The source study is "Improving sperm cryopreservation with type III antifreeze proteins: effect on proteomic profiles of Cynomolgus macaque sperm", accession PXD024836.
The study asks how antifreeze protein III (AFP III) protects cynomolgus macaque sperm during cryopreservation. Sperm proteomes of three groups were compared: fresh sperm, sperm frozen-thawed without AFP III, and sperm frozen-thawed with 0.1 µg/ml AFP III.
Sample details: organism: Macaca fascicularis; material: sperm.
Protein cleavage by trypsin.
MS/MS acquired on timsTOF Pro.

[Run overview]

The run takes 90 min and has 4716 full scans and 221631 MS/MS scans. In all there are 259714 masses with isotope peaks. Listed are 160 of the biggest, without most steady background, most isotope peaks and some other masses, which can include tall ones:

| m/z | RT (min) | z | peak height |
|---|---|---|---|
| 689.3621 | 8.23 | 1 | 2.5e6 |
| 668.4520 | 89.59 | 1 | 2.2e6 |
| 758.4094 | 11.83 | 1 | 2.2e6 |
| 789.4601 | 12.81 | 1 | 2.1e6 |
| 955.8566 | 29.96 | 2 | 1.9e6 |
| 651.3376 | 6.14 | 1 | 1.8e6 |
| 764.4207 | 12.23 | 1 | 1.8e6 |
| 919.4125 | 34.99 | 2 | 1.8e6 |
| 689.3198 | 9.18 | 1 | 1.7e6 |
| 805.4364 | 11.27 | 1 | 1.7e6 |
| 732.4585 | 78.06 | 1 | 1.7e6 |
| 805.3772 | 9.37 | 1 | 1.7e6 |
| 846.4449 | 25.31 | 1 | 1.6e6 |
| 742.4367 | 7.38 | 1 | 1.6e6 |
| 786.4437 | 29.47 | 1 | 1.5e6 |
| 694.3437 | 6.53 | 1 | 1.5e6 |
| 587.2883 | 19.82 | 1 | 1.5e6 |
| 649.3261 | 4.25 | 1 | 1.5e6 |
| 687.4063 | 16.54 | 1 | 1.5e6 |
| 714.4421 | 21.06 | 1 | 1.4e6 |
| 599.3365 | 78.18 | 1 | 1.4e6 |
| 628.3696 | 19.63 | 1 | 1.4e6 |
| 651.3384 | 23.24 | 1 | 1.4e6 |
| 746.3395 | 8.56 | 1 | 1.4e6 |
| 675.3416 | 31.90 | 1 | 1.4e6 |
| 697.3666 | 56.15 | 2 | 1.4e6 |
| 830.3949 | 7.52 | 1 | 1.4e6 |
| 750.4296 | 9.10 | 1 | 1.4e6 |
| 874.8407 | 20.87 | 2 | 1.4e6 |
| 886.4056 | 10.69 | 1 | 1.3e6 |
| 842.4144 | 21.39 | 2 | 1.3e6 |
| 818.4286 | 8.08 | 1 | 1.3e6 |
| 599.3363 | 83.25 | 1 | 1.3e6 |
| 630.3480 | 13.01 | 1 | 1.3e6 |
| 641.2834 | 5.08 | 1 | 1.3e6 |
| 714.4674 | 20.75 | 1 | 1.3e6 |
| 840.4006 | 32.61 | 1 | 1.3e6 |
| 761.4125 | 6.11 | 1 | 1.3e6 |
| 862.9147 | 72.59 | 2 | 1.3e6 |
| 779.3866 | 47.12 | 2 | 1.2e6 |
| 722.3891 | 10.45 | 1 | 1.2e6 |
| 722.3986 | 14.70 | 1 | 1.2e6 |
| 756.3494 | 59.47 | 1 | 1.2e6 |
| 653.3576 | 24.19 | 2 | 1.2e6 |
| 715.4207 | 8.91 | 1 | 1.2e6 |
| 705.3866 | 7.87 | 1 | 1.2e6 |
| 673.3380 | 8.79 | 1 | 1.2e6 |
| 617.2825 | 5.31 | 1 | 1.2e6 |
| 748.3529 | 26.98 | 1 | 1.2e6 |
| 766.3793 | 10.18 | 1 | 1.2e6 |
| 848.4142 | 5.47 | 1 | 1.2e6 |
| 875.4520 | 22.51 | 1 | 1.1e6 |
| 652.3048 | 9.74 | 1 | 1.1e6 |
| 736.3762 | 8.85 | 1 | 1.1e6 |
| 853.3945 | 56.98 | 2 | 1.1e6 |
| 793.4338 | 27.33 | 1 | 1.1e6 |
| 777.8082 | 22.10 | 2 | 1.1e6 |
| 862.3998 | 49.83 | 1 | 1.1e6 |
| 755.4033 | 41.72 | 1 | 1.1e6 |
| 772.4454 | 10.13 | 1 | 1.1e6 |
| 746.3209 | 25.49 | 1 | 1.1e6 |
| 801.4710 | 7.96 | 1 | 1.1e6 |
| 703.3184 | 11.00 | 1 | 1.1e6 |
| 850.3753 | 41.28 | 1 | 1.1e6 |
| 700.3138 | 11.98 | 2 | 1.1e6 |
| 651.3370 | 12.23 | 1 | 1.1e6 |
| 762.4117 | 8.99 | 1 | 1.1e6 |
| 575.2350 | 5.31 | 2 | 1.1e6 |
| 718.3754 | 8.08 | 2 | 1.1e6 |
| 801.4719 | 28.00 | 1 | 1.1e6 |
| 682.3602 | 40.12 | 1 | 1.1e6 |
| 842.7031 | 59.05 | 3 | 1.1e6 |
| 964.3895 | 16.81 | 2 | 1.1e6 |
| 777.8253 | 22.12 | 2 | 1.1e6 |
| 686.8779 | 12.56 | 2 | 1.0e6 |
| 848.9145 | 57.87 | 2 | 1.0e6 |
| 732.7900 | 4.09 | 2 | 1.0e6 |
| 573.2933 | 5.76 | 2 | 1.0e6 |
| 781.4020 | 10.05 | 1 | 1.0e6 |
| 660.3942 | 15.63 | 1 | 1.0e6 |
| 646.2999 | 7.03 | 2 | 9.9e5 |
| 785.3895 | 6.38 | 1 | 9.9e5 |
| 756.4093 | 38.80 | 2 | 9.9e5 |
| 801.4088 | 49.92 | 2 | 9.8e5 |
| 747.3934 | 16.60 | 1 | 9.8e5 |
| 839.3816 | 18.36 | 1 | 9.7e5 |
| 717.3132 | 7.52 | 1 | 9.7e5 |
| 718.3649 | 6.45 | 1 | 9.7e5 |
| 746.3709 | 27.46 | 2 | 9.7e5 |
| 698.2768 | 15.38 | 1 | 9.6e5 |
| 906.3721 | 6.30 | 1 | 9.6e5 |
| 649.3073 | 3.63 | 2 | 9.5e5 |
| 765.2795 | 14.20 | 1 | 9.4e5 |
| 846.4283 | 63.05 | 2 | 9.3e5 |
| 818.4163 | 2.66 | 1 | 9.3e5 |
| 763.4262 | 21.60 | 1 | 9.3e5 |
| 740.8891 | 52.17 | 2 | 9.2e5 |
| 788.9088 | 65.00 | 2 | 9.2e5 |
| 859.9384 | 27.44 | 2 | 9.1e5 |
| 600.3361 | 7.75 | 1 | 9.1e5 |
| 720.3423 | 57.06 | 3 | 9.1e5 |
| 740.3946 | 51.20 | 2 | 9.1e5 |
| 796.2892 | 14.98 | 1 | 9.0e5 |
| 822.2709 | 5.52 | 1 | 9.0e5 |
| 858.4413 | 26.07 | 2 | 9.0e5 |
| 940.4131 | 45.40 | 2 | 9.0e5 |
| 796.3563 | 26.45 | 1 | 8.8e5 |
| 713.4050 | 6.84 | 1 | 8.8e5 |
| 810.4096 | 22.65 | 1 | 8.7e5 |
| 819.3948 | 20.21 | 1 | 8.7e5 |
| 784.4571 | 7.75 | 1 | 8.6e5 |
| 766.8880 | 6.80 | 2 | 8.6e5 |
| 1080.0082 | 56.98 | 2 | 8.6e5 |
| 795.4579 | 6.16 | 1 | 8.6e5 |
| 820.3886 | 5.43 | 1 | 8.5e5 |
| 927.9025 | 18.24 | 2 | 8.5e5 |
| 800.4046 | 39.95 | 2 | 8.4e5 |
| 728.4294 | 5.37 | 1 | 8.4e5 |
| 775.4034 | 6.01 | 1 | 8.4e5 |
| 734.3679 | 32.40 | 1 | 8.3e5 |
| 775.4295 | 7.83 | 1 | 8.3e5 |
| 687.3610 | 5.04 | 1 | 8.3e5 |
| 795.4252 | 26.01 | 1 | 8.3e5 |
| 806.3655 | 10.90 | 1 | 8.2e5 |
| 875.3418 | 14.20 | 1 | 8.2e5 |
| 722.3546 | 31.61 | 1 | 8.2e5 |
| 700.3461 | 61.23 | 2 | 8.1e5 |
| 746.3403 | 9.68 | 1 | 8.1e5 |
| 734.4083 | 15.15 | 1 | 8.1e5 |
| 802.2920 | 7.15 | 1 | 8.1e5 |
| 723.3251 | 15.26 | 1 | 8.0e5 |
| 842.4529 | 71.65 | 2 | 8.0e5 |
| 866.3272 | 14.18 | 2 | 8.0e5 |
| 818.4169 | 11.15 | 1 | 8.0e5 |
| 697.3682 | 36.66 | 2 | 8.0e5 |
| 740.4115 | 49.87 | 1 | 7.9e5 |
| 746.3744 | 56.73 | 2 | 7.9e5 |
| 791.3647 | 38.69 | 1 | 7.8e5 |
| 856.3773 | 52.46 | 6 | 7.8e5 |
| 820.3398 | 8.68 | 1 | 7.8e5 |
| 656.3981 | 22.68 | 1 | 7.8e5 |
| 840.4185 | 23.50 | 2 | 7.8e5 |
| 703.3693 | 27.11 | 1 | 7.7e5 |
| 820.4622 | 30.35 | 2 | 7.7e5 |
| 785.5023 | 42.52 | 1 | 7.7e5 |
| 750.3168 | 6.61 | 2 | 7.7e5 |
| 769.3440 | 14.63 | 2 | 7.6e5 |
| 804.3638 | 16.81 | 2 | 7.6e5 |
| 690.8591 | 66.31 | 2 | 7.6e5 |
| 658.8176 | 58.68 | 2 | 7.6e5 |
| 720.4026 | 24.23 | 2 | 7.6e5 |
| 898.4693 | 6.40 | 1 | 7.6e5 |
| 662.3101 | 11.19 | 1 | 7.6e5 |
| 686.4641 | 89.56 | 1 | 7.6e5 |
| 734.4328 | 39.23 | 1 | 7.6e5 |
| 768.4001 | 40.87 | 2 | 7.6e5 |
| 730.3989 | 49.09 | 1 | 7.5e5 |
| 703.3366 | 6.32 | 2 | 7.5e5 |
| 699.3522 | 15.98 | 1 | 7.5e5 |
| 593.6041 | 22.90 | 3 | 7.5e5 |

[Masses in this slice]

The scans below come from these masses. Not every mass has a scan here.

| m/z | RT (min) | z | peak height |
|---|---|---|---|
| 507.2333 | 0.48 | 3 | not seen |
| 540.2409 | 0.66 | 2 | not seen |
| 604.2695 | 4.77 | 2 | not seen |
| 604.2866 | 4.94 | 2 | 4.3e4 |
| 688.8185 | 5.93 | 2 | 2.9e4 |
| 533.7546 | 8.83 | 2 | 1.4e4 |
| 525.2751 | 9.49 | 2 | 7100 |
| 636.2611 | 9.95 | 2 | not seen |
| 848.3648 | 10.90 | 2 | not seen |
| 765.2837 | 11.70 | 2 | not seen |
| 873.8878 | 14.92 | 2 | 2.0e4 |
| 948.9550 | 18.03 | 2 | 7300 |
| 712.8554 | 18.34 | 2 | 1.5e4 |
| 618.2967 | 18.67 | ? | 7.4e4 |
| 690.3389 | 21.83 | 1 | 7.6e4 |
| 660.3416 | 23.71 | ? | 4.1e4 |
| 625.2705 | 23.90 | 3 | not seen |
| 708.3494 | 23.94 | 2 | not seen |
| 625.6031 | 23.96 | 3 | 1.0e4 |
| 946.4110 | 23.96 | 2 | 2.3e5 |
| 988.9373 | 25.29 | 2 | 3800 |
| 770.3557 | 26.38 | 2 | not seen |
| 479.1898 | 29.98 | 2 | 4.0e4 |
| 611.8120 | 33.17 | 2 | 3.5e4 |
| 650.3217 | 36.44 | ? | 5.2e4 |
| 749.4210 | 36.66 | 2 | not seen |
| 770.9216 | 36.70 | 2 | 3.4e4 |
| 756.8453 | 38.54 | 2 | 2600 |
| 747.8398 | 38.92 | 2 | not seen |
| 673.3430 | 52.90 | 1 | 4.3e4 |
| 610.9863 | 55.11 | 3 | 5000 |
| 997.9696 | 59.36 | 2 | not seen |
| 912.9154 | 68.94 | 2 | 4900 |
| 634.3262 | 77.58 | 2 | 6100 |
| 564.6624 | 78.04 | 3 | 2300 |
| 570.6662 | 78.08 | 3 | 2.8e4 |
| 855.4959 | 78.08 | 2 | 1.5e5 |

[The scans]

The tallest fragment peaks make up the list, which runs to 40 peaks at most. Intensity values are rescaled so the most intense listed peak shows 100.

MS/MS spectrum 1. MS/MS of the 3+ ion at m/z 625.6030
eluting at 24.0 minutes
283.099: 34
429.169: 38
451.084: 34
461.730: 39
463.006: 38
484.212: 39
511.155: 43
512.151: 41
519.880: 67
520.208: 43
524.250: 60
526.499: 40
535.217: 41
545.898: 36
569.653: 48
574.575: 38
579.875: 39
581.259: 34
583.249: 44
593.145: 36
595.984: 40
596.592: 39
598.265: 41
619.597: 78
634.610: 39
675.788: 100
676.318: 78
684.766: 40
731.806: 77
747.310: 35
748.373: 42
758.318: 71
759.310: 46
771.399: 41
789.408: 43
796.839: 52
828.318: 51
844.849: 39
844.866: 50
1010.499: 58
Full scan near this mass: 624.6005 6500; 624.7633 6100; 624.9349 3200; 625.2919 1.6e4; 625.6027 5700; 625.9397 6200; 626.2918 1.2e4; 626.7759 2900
Plausible peptides: {"DAIN[Ammonia-loss]QGMDEELERDEK": "unlikely, 15%", "DAINQ[Ammonia-loss]GMDEELERDEK": "unlikely, 10%"}
Ions assigned (first sequence):
676.32  y5+
789.41  y6+
524.25  y8++
675.79  y11++
844.87  y14++
828.32  b8+
771.40  y6-H2O+
619.60  parent-H2O+++
283.10  internal-N[Ammonia-loss]QG

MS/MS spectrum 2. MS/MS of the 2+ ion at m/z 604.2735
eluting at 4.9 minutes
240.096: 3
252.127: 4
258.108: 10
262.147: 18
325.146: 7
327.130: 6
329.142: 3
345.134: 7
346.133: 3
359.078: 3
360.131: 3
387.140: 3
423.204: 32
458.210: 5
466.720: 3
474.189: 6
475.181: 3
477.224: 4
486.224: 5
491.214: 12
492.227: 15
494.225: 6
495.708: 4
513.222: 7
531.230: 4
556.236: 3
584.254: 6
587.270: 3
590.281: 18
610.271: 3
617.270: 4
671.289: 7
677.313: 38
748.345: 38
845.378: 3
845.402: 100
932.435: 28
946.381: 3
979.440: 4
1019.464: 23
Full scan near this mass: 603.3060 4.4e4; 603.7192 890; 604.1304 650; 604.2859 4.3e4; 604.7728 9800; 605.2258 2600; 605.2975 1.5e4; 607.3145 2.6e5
Plausible peptides: {"TSSSPASVNDSR": "confident, 99%"}
Ions assigned:
262.15  y2+
491.21  y4+
590.28  y5+
677.31  y6+
748.35  y7+
845.40  y8+
423.20  y8++
932.44  y9+
466.72  y9++
1019.46  y10+
531.23  b6+
474.19  y4-NH3+
458.21  y9-NH3++
258.11  b3-H2O+
345.13  b4-H2O+
513.22  b6-H2O+
329.14  internal-VND

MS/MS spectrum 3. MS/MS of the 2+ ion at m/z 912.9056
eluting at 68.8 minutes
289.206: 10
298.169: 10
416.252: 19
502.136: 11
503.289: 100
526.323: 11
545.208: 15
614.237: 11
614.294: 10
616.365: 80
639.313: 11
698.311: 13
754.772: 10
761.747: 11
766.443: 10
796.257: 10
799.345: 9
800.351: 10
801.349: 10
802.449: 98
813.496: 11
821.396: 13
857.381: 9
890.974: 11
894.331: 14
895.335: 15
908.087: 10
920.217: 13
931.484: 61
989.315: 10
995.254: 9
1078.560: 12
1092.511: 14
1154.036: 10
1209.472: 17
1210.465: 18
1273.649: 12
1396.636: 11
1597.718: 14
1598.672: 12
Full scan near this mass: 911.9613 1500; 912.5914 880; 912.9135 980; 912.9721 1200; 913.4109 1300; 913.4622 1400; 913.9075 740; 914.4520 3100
Plausible peptides: {"NISDDSDFEWLSQLR": "probable, 90%"}
Ions assigned:
416.25  y3+
503.29  y4+
616.37  y5+
802.45  y6+
931.48  y7+
1078.56  y8+
698.31  y11++
1597.72  y13+
799.35  y13++
545.21  b5+
894.33  b8+
1209.47  b10+
614.24  b6-H2O+
895.34  b8+ isotope
1210.47  b10+ isotope

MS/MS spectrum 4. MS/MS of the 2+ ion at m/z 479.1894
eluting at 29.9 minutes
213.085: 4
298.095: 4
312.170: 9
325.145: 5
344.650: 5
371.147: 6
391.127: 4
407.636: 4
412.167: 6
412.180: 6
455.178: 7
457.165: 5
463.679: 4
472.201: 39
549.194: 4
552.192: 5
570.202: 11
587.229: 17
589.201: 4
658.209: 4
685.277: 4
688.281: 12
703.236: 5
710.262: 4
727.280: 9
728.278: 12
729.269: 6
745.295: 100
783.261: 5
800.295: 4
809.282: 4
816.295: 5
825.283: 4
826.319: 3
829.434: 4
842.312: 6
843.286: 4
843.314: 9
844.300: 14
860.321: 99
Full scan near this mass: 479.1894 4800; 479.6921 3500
Plausible peptides: {"PDGTDC[Carbamidomethyl]HR": "confident, 99%"}
Ions assigned:
312.17  y2+
472.20  y3+
587.23  y4+
688.28  y5+
745.30  y6+
860.32  y7+
213.09  b2+
371.15  b4+
783.26  b7+
455.18  y3-NH3+
570.20  y4-NH3+
727.28  y6-H2O+
728.28  y6-NH3+
842.31  y7-H2O+
843.29  y7-NH3+
298.10  internal-C[Carbamidomethyl]H

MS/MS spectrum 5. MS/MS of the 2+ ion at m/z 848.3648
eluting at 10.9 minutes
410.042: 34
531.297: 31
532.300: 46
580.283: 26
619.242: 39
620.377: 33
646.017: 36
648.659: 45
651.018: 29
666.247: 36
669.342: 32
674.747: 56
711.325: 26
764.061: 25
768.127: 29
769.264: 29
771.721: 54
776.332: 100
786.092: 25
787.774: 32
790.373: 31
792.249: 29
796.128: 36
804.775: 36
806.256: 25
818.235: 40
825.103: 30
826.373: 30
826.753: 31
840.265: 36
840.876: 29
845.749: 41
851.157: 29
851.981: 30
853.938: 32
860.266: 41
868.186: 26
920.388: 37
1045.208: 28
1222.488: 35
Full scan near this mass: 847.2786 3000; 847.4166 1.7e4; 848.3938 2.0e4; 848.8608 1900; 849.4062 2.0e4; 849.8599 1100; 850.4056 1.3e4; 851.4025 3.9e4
Plausible peptides: {"KTEDMSDLPC[Carbamidomethyl]ESQR": "possible, 60%"}
Ions assigned:
776.33  y6+
920.39  b8+

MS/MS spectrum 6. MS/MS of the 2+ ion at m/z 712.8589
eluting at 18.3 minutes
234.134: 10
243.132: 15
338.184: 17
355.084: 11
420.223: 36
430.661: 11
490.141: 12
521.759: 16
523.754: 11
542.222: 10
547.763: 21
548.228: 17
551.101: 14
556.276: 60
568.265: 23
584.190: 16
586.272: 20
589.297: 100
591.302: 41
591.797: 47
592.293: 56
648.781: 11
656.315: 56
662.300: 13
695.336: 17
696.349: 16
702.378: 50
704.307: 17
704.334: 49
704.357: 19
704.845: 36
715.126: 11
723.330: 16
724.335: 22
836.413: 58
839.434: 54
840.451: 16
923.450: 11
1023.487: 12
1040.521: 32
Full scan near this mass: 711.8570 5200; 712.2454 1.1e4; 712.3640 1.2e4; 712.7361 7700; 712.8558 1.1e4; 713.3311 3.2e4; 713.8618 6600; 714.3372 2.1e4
Plausible peptides: {"IEAASNHISAGAQR": "confident, 99%"}
Ions assigned:
589.30  y6+
702.38  y7+
839.43  y8+
420.22  y8++
1040.52  y10+
556.28  y11++
591.80  y12++
656.32  y13++
243.13  b2+
586.27  b6+
723.33  b7+
836.41  b8+
923.45  b9+
1023.49  y10-NH3+
547.76  y11-NH3++
568.27  b6-H2O+
695.34  a7+
704.36  parent-NH3++
592.29  y12++ isotope

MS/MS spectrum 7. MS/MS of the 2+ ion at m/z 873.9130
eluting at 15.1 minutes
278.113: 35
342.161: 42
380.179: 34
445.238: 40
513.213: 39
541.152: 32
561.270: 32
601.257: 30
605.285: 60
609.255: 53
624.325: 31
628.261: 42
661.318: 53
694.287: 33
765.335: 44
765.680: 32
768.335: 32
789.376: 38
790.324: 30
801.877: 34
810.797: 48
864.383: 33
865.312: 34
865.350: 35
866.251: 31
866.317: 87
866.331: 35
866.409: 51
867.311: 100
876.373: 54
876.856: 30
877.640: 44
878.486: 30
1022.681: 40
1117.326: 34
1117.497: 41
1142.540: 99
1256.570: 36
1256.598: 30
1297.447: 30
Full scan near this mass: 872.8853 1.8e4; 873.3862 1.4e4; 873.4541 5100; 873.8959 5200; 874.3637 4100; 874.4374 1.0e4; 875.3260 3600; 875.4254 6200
Plausible peptides: {"VDLYNPAGQQDQDRK": "probable, 90%"}
Ions assigned:
661.32  y5+
789.38  y6+
1142.54  y10+
605.29  b5+

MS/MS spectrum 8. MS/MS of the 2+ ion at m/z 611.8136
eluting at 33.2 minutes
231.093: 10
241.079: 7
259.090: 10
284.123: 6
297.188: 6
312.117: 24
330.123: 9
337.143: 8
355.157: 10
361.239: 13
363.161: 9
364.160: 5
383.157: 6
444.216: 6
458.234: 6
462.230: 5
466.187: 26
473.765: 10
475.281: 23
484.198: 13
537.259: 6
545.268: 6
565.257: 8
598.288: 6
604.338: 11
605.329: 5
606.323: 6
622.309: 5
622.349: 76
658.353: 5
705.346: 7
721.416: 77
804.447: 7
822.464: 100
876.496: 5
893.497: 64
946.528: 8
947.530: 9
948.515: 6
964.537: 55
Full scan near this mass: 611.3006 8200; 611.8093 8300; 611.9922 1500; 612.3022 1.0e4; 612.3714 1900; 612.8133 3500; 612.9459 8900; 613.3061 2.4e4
Plausible peptides: {"EEAATVFNTLK": "confident, 99%"}
Ions assigned:
361.24  y3+
475.28  y4+
622.35  y5+
721.42  y6+
822.46  y7+
893.50  y8+
964.54  y9+
259.09  b2+
330.12  b3+
604.34  y5-H2O+
605.33  y5-NH3+
804.45  y7-H2O+
946.53  y9-H2O+
473.77  y9-H2O++
241.08  b2-H2O+
312.12  b3-H2O+
484.20  b5-H2O+
231.09  a2+
363.16  internal-FNT
462.23  internal-TVFN
947.53  y9-H2O+ isotope

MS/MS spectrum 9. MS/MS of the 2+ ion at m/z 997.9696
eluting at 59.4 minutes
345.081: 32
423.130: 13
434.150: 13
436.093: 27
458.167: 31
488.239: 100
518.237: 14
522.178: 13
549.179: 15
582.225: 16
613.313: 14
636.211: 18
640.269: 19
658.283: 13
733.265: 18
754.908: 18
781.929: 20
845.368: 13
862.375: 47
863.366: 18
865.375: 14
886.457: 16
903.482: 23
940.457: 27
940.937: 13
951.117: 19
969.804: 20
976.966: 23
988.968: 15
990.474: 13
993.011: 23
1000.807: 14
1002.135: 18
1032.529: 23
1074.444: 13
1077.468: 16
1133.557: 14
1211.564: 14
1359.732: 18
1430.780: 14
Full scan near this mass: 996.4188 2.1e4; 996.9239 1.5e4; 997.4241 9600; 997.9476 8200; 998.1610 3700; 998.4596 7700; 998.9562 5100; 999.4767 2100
Plausible peptides: {"DC[Carbamidomethyl]C[Carbamidomethyl]ISLLTESSLKPTDR": "confident, 99%"}
Ions assigned:
488.24  y4+
903.48  y8+
1032.53  y9+
1133.56  y10+
1359.73  y12+
940.46  y16++
436.09  b3+
549.18  b4+
636.21  b5+
862.38  b7+
886.46  y8-NH3+
1074.44  b9-H2O+
988.97  parent-H2O++
434.15  internal-C[Carbamidomethyl]C[Carbamidomethyl]I

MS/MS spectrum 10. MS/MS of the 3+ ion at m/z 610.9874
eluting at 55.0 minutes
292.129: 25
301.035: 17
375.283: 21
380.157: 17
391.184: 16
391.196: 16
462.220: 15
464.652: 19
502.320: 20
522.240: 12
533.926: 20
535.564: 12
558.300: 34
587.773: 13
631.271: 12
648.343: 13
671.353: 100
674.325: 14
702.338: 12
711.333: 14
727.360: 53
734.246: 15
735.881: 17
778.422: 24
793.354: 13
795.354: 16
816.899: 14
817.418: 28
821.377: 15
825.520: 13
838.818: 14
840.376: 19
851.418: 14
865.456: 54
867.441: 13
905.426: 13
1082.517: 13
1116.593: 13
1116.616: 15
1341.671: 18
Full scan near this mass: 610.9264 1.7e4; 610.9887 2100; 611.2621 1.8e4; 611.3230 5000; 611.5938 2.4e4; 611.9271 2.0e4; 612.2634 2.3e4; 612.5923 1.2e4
Plausible peptides: {"VVYQPEHISFEELLK": "probable, 90%"}
Ions assigned:
502.32  y4+
778.42  y6+
865.46  y7+
558.30  y9++
1341.67  y11+
671.35  y11++
816.90  y13++
711.33  internal-PEHISF

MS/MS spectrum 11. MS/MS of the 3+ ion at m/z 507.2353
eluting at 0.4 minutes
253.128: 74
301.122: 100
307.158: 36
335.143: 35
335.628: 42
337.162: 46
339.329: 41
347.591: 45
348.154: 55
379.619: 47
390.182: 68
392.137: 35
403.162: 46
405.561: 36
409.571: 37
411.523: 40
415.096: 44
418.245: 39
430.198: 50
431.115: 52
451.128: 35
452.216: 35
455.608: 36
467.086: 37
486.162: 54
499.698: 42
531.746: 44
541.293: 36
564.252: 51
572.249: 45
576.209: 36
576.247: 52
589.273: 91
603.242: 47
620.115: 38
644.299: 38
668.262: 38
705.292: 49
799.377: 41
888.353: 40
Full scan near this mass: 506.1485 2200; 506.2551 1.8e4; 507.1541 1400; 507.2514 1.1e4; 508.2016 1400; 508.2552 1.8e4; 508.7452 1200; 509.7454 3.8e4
Plausible peptides: {"YHSQSTQVQAHPH": "unlikely, 30%"}
Ions assigned:
253.13  y2+
390.18  y3+
589.27  y5+
603.24  b5+
572.25  y5-NH3+
799.38  y7-NH3+

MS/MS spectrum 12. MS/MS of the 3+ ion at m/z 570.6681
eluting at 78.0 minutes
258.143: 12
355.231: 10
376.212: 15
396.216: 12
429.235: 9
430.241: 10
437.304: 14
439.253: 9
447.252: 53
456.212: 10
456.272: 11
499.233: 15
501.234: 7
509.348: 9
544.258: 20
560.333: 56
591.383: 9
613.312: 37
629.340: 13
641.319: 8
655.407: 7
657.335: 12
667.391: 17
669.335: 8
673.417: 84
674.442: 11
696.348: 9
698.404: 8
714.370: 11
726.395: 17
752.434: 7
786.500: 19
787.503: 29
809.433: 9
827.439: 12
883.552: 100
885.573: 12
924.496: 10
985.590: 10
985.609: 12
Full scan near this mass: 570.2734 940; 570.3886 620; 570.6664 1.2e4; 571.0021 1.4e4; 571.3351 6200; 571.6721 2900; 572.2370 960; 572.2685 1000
Plausible peptides: {"GLLAEELTPLILATQK": "confident, 99%"}
Ions assigned:
376.21  y3+
447.25  y4+
560.33  y5+
673.42  y6+
786.50  y7+
883.55  y8+
355.23  b4+
613.31  b6+
726.40  b7+
827.44  b8+
924.50  b9+
258.14  y2-NH3+
655.41  y6-H2O+
809.43  b8-H2O+
698.40  a7+

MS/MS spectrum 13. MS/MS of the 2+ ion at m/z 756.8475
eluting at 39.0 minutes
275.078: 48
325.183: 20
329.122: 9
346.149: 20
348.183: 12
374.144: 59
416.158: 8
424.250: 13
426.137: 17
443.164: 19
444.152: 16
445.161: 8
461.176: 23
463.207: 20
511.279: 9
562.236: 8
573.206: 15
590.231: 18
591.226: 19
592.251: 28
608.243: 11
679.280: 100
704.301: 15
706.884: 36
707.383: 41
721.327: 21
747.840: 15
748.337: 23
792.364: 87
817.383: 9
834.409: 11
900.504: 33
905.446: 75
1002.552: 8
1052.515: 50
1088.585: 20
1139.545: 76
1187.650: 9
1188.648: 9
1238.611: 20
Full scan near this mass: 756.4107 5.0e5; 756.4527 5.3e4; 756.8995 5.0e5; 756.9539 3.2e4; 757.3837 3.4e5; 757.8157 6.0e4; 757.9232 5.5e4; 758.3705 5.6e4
Plausible peptides: {"C[Carbamidomethyl]NVSFLLSEDGSGK": "confident, 99%"}
Ions assigned:
348.18  y4+
463.21  y5+
592.25  y6+
679.28  y7+
792.36  y8+
905.45  y9+
1052.52  y10+
1139.55  y11+
1238.61  y12+
275.08  b2+
374.14  b3+
461.18  b4+
608.24  b5+
721.33  b6+
834.41  b7+
443.16  b4-H2O+
444.15  b4-NH3+
590.23  b5-H2O+
704.30  b6-NH3+
817.38  b7-NH3+
346.15  a3+
747.84  parent-H2O++
748.34  parent-NH3++
Likely also present: VPQVSTPTLVEVSR, 2+, precursor 756.42. Ions: b3+ 325.18, b4+ 424.25, b5+ 511.28, y8+ 900.50, y10+ 1088.59, y11+ 1187.65

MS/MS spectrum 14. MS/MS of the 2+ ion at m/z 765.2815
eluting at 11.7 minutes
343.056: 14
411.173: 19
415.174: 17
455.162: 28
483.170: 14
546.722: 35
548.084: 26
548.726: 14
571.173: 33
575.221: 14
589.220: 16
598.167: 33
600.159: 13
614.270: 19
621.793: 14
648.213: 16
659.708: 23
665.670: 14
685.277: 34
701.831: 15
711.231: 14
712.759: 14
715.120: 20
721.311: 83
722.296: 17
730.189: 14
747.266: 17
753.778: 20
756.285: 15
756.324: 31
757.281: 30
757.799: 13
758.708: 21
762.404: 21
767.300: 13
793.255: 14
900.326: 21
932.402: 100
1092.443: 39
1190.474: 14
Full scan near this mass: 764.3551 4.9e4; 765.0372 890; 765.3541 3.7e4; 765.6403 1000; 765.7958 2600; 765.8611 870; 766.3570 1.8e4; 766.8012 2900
Plausible peptides: {"C[Carbamidomethyl]YNC[Carbamidomethyl]PNPTTDC[Carbamidomethyl]K": "possible, 45%"}
Ions assigned:
721.31  y6+
932.40  y8+
1092.44  y9+
546.72  y9++
685.28  y11++
598.17  b4+
756.29  parent-H2O++

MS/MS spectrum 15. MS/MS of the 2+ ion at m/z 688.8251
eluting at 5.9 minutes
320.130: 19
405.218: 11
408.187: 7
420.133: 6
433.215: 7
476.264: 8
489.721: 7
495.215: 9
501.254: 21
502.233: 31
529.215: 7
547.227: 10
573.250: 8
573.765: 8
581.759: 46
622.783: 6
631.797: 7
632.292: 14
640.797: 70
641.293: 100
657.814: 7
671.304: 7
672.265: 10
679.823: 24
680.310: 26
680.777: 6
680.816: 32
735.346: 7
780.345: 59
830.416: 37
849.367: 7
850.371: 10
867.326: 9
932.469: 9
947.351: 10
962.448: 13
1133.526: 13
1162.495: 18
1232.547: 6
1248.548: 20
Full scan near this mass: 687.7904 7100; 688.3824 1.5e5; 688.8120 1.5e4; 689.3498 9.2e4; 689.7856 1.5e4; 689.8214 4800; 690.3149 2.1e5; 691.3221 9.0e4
Plausible peptides: {"KDSDTPQELSEK": "probable, 90%"}
Ions assigned:
476.26  y4+
830.42  y7+
1133.53  y10+
1248.55  y11+
547.23  b5+
529.22  b5-H2O+
679.82  parent-H2O++
680.31  parent-NH3++
680.82  parent-NH3++ isotope

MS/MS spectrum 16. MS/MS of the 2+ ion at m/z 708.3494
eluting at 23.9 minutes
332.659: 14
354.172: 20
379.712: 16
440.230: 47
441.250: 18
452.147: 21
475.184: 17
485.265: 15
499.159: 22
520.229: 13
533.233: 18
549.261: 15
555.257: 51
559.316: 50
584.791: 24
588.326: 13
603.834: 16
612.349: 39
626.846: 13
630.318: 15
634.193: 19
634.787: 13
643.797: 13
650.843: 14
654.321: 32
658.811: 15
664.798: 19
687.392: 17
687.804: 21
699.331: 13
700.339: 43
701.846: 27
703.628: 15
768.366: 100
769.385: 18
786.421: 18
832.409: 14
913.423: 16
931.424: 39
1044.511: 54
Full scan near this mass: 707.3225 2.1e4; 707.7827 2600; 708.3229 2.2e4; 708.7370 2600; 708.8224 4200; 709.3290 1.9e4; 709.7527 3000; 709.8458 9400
Plausible peptides: {"VNSALYNVDAGHR": "confident, 99%"}
Ions assigned:
440.23  y4+
555.26  y5+
654.32  y6+
768.37  y7+
931.42  y8+
1044.51  y9+
658.81  y12++
485.27  b5+
913.42  y8-H2O+
354.17  b4-H2O+
630.32  b6-H2O+
699.33  parent-H2O++

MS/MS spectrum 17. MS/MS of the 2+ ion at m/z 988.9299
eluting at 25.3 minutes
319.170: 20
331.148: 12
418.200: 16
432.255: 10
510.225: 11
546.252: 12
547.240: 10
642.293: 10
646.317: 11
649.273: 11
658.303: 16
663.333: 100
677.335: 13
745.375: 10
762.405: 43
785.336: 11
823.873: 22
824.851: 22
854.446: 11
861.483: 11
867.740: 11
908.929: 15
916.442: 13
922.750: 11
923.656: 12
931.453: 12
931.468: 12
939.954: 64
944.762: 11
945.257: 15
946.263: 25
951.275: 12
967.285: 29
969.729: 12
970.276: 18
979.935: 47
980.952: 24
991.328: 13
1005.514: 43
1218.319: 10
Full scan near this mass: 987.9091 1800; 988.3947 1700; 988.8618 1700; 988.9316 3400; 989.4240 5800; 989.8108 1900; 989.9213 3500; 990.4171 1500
Plausible peptides: {"SAATSGAGS[Phospho]TTSGVVSGSLGSR": "possible, 60%", "SAATSGAGSTT[Phospho]SGVVSGSLGSR": "unlikely, 15%", "SAATSGAGST[Phospho]TSGVVSGSLGSR": "unlikely, 10%"}
Ions assigned (first sequence):
319.17  y3+
432.26  y4+
663.33  y7+
762.41  y8+
861.48  y9+
1005.51  y11+
823.87  y18++
418.20  b5+
546.25  b7+
646.32  y7-NH3+
745.38  y8-NH3+
939.95  parent-H3PO4++
979.94  parent-H2O++

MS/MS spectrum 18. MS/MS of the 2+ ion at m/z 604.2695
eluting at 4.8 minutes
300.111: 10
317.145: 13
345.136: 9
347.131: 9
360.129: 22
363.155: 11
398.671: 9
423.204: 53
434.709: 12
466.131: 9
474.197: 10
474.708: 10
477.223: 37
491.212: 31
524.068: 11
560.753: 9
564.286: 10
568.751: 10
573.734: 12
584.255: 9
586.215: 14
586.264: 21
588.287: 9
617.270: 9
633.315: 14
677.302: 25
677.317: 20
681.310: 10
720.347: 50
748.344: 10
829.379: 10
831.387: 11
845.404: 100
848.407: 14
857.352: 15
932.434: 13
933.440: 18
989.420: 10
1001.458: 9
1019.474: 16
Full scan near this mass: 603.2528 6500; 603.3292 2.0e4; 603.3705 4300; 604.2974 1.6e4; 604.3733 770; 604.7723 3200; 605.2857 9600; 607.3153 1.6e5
The same precursor as scan 2 and at about the same time. Recurring here: scan 2's y4+, y6+, y7+, y8+, y8++, y9+ and y10+.
Plausible peptides: {"TSSSPASVNDSR": "probable, 90%"}
Ions assigned:
491.21  y4+
677.32  y6+
748.34  y7+
845.40  y8+
423.20  y8++
932.43  y9+
1019.47  y10+
363.16  b4+
831.39  b9+
474.20  y4-NH3+
1001.46  y10-H2O+
345.14  b4-H2O+

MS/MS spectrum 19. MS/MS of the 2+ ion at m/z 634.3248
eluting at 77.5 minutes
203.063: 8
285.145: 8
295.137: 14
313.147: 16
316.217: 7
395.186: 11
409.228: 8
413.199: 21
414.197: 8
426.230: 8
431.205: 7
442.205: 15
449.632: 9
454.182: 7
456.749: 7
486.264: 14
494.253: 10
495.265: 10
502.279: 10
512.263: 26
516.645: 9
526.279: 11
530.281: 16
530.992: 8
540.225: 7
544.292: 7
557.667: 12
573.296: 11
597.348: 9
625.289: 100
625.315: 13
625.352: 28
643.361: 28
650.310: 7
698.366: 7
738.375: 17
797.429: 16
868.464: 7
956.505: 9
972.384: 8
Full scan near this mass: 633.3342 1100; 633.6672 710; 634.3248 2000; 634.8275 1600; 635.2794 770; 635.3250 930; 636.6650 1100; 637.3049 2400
Plausible peptides: {"ETVTVLPGASFF": "probable, 90%"}
Ions assigned:
313.15  y2+
625.29  y6+
738.38  y7+
431.21  b4+
530.28  b5+
643.36  b6+
797.43  b8+
868.46  b9+
413.20  b4-H2O+
512.26  b5-H2O+
625.35  b6-H2O+
502.28  a5+
625.32  parent-H2O++

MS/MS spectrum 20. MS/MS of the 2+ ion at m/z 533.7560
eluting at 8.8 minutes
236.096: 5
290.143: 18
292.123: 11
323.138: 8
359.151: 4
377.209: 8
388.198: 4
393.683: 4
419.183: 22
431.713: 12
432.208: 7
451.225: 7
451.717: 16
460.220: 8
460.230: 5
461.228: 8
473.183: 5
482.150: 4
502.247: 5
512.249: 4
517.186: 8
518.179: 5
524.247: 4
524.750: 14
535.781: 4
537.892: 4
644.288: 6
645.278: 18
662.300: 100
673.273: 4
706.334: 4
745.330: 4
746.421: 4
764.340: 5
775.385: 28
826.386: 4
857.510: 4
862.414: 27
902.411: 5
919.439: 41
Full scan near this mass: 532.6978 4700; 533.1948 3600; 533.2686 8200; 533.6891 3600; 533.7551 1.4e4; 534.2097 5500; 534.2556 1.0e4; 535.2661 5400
Plausible peptides: {"FGSLKDEDR": "confident, 99%"}
Ions assigned:
290.14  y2+
419.18  y3+
662.30  y5+
775.39  y6+
388.20  y6++
862.41  y7+
431.71  y7++
919.44  y8+
460.23  y8++
292.12  b3+
517.19  y4-NH3+
644.29  y5-H2O+
645.28  y5-NH3+
323.14  y5-NH3++
902.41  y8-NH3+
451.23  y8-H2O++
451.72  y8-NH3++
524.75  parent-H2O++

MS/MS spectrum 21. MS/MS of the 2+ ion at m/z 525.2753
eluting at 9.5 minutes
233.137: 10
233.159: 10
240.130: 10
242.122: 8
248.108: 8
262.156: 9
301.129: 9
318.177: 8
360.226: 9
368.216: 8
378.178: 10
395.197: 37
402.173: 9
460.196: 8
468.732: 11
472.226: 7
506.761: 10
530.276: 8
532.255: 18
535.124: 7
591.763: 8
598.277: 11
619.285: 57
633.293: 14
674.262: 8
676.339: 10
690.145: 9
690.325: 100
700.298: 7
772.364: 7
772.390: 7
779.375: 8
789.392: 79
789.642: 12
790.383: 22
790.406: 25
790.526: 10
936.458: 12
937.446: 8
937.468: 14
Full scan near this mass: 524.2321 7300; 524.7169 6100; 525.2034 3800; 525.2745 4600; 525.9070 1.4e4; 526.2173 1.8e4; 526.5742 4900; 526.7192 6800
Plausible peptides: {"IFVASHYGR": "confident, 99%"}
Ions assigned:
395.20  y3+
532.26  y4+
619.29  y5+
690.33  y6+
789.39  y7+
936.46  y8+
468.73  y8++
360.23  b3+
378.18  y3-NH3+
772.36  y7-NH3+
233.16  a2+
318.18  internal-FVA
937.47  y8+ isotope

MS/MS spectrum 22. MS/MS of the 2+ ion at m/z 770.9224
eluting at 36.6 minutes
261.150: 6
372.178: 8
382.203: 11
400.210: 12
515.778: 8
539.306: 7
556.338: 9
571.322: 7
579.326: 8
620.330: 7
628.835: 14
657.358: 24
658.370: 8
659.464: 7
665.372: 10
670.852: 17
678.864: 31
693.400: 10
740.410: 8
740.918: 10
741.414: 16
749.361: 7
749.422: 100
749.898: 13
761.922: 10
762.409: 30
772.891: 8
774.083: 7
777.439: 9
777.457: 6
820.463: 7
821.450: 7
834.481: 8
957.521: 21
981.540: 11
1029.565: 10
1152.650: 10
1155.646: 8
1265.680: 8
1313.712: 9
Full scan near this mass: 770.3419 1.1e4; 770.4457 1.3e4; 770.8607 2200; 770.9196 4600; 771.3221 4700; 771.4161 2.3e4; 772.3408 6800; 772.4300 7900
Plausible peptides: {"ALTGGIAHLFK[Carbamyl]QNK": "probable, 85%"}
Ions assigned:
261.15  y2+
820.46  y6+
957.52  y7+
571.32  y9++
678.86  y12++
400.21  b5+
834.48  b9+
981.54  b10+
1152.65  b11+
382.20  b5-H2O+
761.92  parent-H2O++
762.41  parent-NH3++

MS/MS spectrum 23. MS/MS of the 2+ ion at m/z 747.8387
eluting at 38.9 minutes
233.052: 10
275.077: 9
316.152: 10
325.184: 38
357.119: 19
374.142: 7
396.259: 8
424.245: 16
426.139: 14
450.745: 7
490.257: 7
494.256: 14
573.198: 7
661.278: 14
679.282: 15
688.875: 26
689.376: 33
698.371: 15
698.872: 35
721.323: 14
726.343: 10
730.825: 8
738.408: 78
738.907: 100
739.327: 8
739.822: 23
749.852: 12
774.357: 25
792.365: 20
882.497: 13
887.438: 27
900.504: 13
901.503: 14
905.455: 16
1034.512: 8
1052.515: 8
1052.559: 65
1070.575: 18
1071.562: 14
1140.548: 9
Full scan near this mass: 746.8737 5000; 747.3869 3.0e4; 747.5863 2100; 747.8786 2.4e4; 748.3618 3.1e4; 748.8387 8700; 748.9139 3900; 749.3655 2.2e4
Plausible peptides: {"C[Carbamidomethyl]NVS[Dehydrated]FLLSEDGSGK": "unlikely, 30%"}
Ions assigned:
679.28  y7+
792.37  y8+
905.46  y9+
1052.52  y10+
275.08  b2+
374.14  b3+
661.28  y7-H2O+
774.36  y8-H2O+
887.44  y9-H2O+
1034.51  y10-H2O+
357.12  b3-NH3+
426.14  b4-NH3+
573.20  b5-NH3+
739.33  parent-NH3++

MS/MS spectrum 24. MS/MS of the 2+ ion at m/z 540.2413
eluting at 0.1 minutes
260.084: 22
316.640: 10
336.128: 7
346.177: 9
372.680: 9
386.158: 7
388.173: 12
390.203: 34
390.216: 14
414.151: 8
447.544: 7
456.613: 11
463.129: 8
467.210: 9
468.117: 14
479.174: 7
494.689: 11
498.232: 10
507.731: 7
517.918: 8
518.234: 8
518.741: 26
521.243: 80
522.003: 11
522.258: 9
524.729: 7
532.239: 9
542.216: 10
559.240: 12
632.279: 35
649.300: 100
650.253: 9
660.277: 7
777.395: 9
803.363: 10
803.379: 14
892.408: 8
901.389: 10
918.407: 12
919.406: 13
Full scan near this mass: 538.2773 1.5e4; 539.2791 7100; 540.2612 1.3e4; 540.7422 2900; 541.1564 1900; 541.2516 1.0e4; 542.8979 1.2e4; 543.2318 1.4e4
Plausible peptides: {"SGDK[Carbamyl]QMSQR": "possible, 45%", "[Carbamyl]-SGDKQMSQR": "possible, 45%"}
Ions assigned (first sequence):
390.20  y3+
521.24  y4+
649.30  y5+
260.08  b3+
559.24  b5+
632.28  y5-NH3+
316.64  y5-NH3++
803.38  y6-NH3+
542.22  b5-NH3+
518.23  internal-K[Carbamyl]QMS

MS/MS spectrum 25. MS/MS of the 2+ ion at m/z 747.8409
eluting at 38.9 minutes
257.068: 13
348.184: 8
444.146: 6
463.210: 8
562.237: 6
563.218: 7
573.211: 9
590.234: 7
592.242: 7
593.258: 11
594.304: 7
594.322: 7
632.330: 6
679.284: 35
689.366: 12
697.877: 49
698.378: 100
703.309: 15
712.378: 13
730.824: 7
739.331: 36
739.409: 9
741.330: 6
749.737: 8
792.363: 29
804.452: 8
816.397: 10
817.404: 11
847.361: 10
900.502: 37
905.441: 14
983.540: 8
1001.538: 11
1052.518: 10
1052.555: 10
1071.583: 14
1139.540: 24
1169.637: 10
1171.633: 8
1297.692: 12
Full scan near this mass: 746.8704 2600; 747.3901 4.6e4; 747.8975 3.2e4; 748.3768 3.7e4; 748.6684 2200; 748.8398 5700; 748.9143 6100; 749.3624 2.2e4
Plausible peptides: no peptide assigned

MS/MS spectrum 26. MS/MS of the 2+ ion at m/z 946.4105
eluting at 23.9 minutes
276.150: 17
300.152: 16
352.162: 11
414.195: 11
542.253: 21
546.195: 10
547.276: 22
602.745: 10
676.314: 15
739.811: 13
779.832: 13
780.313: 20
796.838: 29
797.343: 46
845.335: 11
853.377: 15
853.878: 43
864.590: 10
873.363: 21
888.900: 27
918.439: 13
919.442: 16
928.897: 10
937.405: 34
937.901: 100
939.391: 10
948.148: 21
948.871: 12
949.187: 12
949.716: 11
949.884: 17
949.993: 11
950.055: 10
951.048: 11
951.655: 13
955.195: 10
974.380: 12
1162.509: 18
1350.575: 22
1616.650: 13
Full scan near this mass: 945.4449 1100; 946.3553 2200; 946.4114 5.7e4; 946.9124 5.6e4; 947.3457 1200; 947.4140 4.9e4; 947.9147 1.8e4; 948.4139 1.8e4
Plausible peptides: {"DAINQGMDEELERDEK": "confident, 99%"}
Ions assigned:
276.15  y2+
547.28  y4+
676.31  y5+
918.44  y7+
1162.51  y9+
1350.58  y11+
739.81  y12++
796.84  y13++
853.38  y14++
888.90  y15++
300.15  b3+
414.20  b4+
542.25  b5+
845.34  b8+
974.38  b9+
1616.65  b14+
873.36  b15++
937.41  parent-H2O++
937.90  parent-NH3++
797.34  y13++ isotope

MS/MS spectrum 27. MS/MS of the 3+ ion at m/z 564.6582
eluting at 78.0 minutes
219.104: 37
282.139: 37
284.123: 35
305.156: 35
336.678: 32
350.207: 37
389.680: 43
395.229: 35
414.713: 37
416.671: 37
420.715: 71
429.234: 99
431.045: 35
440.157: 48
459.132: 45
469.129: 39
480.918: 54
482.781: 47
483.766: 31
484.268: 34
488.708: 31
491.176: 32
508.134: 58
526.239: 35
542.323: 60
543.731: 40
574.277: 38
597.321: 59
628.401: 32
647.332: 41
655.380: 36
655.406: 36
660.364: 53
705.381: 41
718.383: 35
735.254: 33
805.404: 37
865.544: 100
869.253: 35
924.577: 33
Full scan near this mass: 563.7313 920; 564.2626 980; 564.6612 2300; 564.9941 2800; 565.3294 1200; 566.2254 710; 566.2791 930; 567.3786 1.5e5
Plausible peptides: {"GLLAEELTPLILAT[Dehydrated]QK": "unlikely, 35%"}
Ions assigned:
542.32  y5+
655.41  y6+
865.54  y8+
484.27  b5+

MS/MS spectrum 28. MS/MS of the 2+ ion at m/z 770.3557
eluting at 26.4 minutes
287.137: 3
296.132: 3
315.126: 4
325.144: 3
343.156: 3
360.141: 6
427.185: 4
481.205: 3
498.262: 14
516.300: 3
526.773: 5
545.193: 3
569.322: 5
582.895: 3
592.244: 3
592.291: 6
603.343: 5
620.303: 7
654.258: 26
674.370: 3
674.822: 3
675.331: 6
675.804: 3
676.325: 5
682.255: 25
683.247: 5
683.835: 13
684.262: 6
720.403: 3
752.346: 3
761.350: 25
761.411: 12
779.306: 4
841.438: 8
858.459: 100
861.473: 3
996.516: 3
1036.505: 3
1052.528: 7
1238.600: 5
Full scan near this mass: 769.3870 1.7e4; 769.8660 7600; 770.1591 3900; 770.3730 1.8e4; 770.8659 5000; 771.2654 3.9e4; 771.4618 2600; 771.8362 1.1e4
Plausible peptides: {"[Acetyl]-MQGEGHPSASLIDR": "confident, 99%"}
Ions assigned:
603.34  y5+
674.37  y6+
761.41  y7+
858.46  y8+
498.26  y9++
1052.53  y10+
526.77  y10++
1238.60  y12+
683.84  y13++
545.19  b5+
682.26  b6+
779.31  b7+
841.44  y8-NH3+
674.82  y13-H2O++
654.26  a6+
761.35  parent-H2O++
315.13  internal-QGE
343.16  internal-PSAS
569.32  internal-PSASLI

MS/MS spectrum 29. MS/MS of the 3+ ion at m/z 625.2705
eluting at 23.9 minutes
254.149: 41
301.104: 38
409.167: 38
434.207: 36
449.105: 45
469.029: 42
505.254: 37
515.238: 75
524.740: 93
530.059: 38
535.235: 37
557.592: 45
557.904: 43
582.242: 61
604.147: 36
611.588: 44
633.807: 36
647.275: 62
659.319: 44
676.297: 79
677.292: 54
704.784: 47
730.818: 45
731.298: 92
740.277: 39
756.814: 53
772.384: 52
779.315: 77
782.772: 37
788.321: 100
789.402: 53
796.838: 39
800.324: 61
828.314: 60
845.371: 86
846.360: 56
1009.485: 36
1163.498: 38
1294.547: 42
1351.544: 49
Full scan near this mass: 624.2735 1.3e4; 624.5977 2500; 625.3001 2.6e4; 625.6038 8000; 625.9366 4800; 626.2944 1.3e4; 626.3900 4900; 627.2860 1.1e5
Plausible peptides: {"DAINQGMDE[Dehydrated]ELERDEK": "unlikely, 10%", "DAINQGMDEE[Dehydrated]LERDEK": "unlikely, 10%", "DAINQGMD[Dehydrated]EELERDEK": "unlikely, 5%", "D[Dehydrated]AINQGMDEELERDEK": "unlikely, 5%"}
Ions assigned (first sequence):
789.40  y6+
515.24  y8++
730.82  y12++
772.38  y6-NH3+
779.32  y13-NH3++
582.24  b6-NH3+
828.31  b8-NH3+

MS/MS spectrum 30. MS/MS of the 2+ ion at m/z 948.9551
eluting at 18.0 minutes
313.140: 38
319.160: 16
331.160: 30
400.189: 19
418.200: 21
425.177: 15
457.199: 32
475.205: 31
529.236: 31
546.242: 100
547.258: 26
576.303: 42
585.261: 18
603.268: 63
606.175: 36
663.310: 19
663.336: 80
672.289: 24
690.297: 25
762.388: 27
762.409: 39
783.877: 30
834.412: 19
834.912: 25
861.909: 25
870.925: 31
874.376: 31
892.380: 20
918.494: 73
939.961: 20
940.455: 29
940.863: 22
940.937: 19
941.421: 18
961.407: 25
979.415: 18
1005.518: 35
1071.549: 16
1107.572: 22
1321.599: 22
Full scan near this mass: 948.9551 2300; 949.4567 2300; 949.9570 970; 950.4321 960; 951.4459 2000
Plausible peptides: {"SAATSGAGSTTSGVVSGSLGSR": "confident, 99%"}
Ions assigned:
576.30  y6+
663.34  y7+
762.41  y8+
918.49  y10+
1005.52  y11+
783.88  y18++
834.41  y19++
331.16  b4+
418.20  b5+
475.21  b6+
546.24  b7+
603.27  b8+
690.30  b9+
892.38  b11+
979.42  b12+
1321.60  b16+
400.19  b5-H2O+
457.20  b6-H2O+
585.26  b8-H2O+
672.29  b9-H2O+
874.38  b11-H2O+
961.41  b12-H2O+
939.96  parent-H2O++
940.46  parent-NH3++
834.91  y19++ isotope

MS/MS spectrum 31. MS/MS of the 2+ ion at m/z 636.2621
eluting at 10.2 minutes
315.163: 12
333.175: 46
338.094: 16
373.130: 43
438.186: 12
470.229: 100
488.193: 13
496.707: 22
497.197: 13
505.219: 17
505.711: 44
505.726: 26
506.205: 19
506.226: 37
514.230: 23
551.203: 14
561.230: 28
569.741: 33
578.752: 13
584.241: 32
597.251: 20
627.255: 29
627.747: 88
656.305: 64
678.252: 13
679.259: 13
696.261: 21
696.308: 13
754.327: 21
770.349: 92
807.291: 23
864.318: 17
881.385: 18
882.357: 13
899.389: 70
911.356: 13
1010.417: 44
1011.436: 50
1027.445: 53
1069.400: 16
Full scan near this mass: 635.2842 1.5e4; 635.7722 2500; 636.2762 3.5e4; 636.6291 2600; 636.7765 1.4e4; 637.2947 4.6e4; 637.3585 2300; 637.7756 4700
Plausible peptides: {"DEQENWHEGK": "confident, 99%"}
Ions assigned:
333.18  y3+
470.23  y4+
656.31  y5+
770.35  y6+
899.39  y7+
1027.45  y8+
514.23  y8++
578.75  y9++
373.13  b3+
315.16  y3-H2O+
881.39  y7-H2O+
882.36  y7-NH3+
1010.42  y8-NH3+
505.22  y8-H2O++
505.71  y8-NH3++
569.74  y9-H2O++
627.26  parent-H2O++
627.75  parent-NH3++
438.19  internal-NWH

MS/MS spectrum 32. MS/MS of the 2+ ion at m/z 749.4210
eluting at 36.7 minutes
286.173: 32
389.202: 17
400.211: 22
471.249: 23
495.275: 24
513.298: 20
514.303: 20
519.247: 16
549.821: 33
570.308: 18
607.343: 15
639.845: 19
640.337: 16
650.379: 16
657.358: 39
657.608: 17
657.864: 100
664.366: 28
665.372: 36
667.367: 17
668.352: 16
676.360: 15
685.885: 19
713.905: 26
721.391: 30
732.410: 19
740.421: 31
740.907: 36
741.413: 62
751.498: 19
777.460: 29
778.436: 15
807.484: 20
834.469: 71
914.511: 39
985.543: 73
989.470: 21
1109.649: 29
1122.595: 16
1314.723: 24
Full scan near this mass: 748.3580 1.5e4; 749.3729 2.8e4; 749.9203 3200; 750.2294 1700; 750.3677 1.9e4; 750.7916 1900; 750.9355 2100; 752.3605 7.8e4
Against scan 22, this peptide measures about 43.00 Da lighter. The peaks in common include scan 22's b5+ and b9+. Shifted by that mass, divided by the ion's charge: scan 22's b11+ to 1109.65, y6+ to 777.46, y7+ to 914.51, y9++ to 549.82, y12++ to 657.36.
Plausible peptides: {"ALTGGIAHLFKQNK": "confident, 99%"}
Ions assigned:
664.37  y5+
777.46  y6+
914.51  y7+
985.54  y8+
549.82  y9++
657.36  y12++
713.91  y13++
286.17  b3+
400.21  b5+
513.30  b6+
721.39  b8+
834.47  b9+
1109.65  b11+
676.36  b13++
667.37  b13-H2O++
740.42  parent-H2O++
740.91  parent-NH3++
741.41  parent-NH3++ isotope

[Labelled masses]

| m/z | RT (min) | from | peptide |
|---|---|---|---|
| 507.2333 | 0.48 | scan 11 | YHSQSTQVQAHPH (only a guess) |
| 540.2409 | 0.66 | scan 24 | SGDK[Carbamyl]QMSQR (site uncertain) |
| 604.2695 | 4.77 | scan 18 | TSSSPASVNDSR |
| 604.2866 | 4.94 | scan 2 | TSSSPASVNDSR |
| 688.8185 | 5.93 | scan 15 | KDSDTPQELSEK |
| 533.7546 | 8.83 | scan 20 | FGSLKDEDR |
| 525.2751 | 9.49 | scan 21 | IFVASHYGR |
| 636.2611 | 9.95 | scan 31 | DEQENWHEGK |
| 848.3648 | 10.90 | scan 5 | KTEDMSDLPC[Carbamidomethyl]ESQR (uncertain) |
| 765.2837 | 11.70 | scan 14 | C[Carbamidomethyl]YNC[Carbamidomethyl]PNPTTDC[Carbamidomethyl]K (only a guess) |
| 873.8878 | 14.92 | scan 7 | VDLYNPAGQQDQDRK |
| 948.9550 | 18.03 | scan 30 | SAATSGAGSTTSGVVSGSLGSR |
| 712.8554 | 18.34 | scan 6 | IEAASNHISAGAQR |
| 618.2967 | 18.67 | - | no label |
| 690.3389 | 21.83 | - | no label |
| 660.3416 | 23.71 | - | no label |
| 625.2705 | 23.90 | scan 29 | DAINQGMDE[Dehydrated]ELERDEK (only a guess) |
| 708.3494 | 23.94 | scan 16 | VNSALYNVDAGHR |
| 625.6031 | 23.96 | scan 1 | DAIN[Ammonia-loss]QGMDEELERDEK (only a guess) |
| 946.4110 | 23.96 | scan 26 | DAINQGMDEELERDEK |
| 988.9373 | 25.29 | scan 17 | SAATSGAGS[Phospho]TTSGVVSGSLGSR (site uncertain) |
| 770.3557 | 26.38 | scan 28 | [Acetyl]-MQGEGHPSASLIDR |
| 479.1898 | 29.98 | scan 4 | PDGTDC[Carbamidomethyl]HR |
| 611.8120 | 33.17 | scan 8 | EEAATVFNTLK |
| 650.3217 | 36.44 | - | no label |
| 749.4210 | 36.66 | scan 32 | ALTGGIAHLFKQNK |
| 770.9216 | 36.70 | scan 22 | ALTGGIAHLFK[Carbamyl]QNK |
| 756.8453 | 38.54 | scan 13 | C[Carbamidomethyl]NVSFLLSEDGSGK |
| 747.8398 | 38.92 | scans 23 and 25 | C[Carbamidomethyl]NVS[Dehydrated]FLLSEDGSGK (only a guess) |
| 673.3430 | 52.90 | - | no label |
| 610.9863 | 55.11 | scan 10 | VVYQPEHISFEELLK |
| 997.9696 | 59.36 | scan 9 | DC[Carbamidomethyl]C[Carbamidomethyl]ISLLTESSLKPTDR |
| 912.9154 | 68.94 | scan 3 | NISDDSDFEWLSQLR |
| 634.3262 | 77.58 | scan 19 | ETVTVLPGASFF |
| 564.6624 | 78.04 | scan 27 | GLLAEELTPLILAT[Dehydrated]QK (only a guess) |
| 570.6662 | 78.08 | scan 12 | GLLAEELTPLILATQK |
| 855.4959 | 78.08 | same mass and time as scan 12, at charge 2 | GLLAEELTPLILATQK |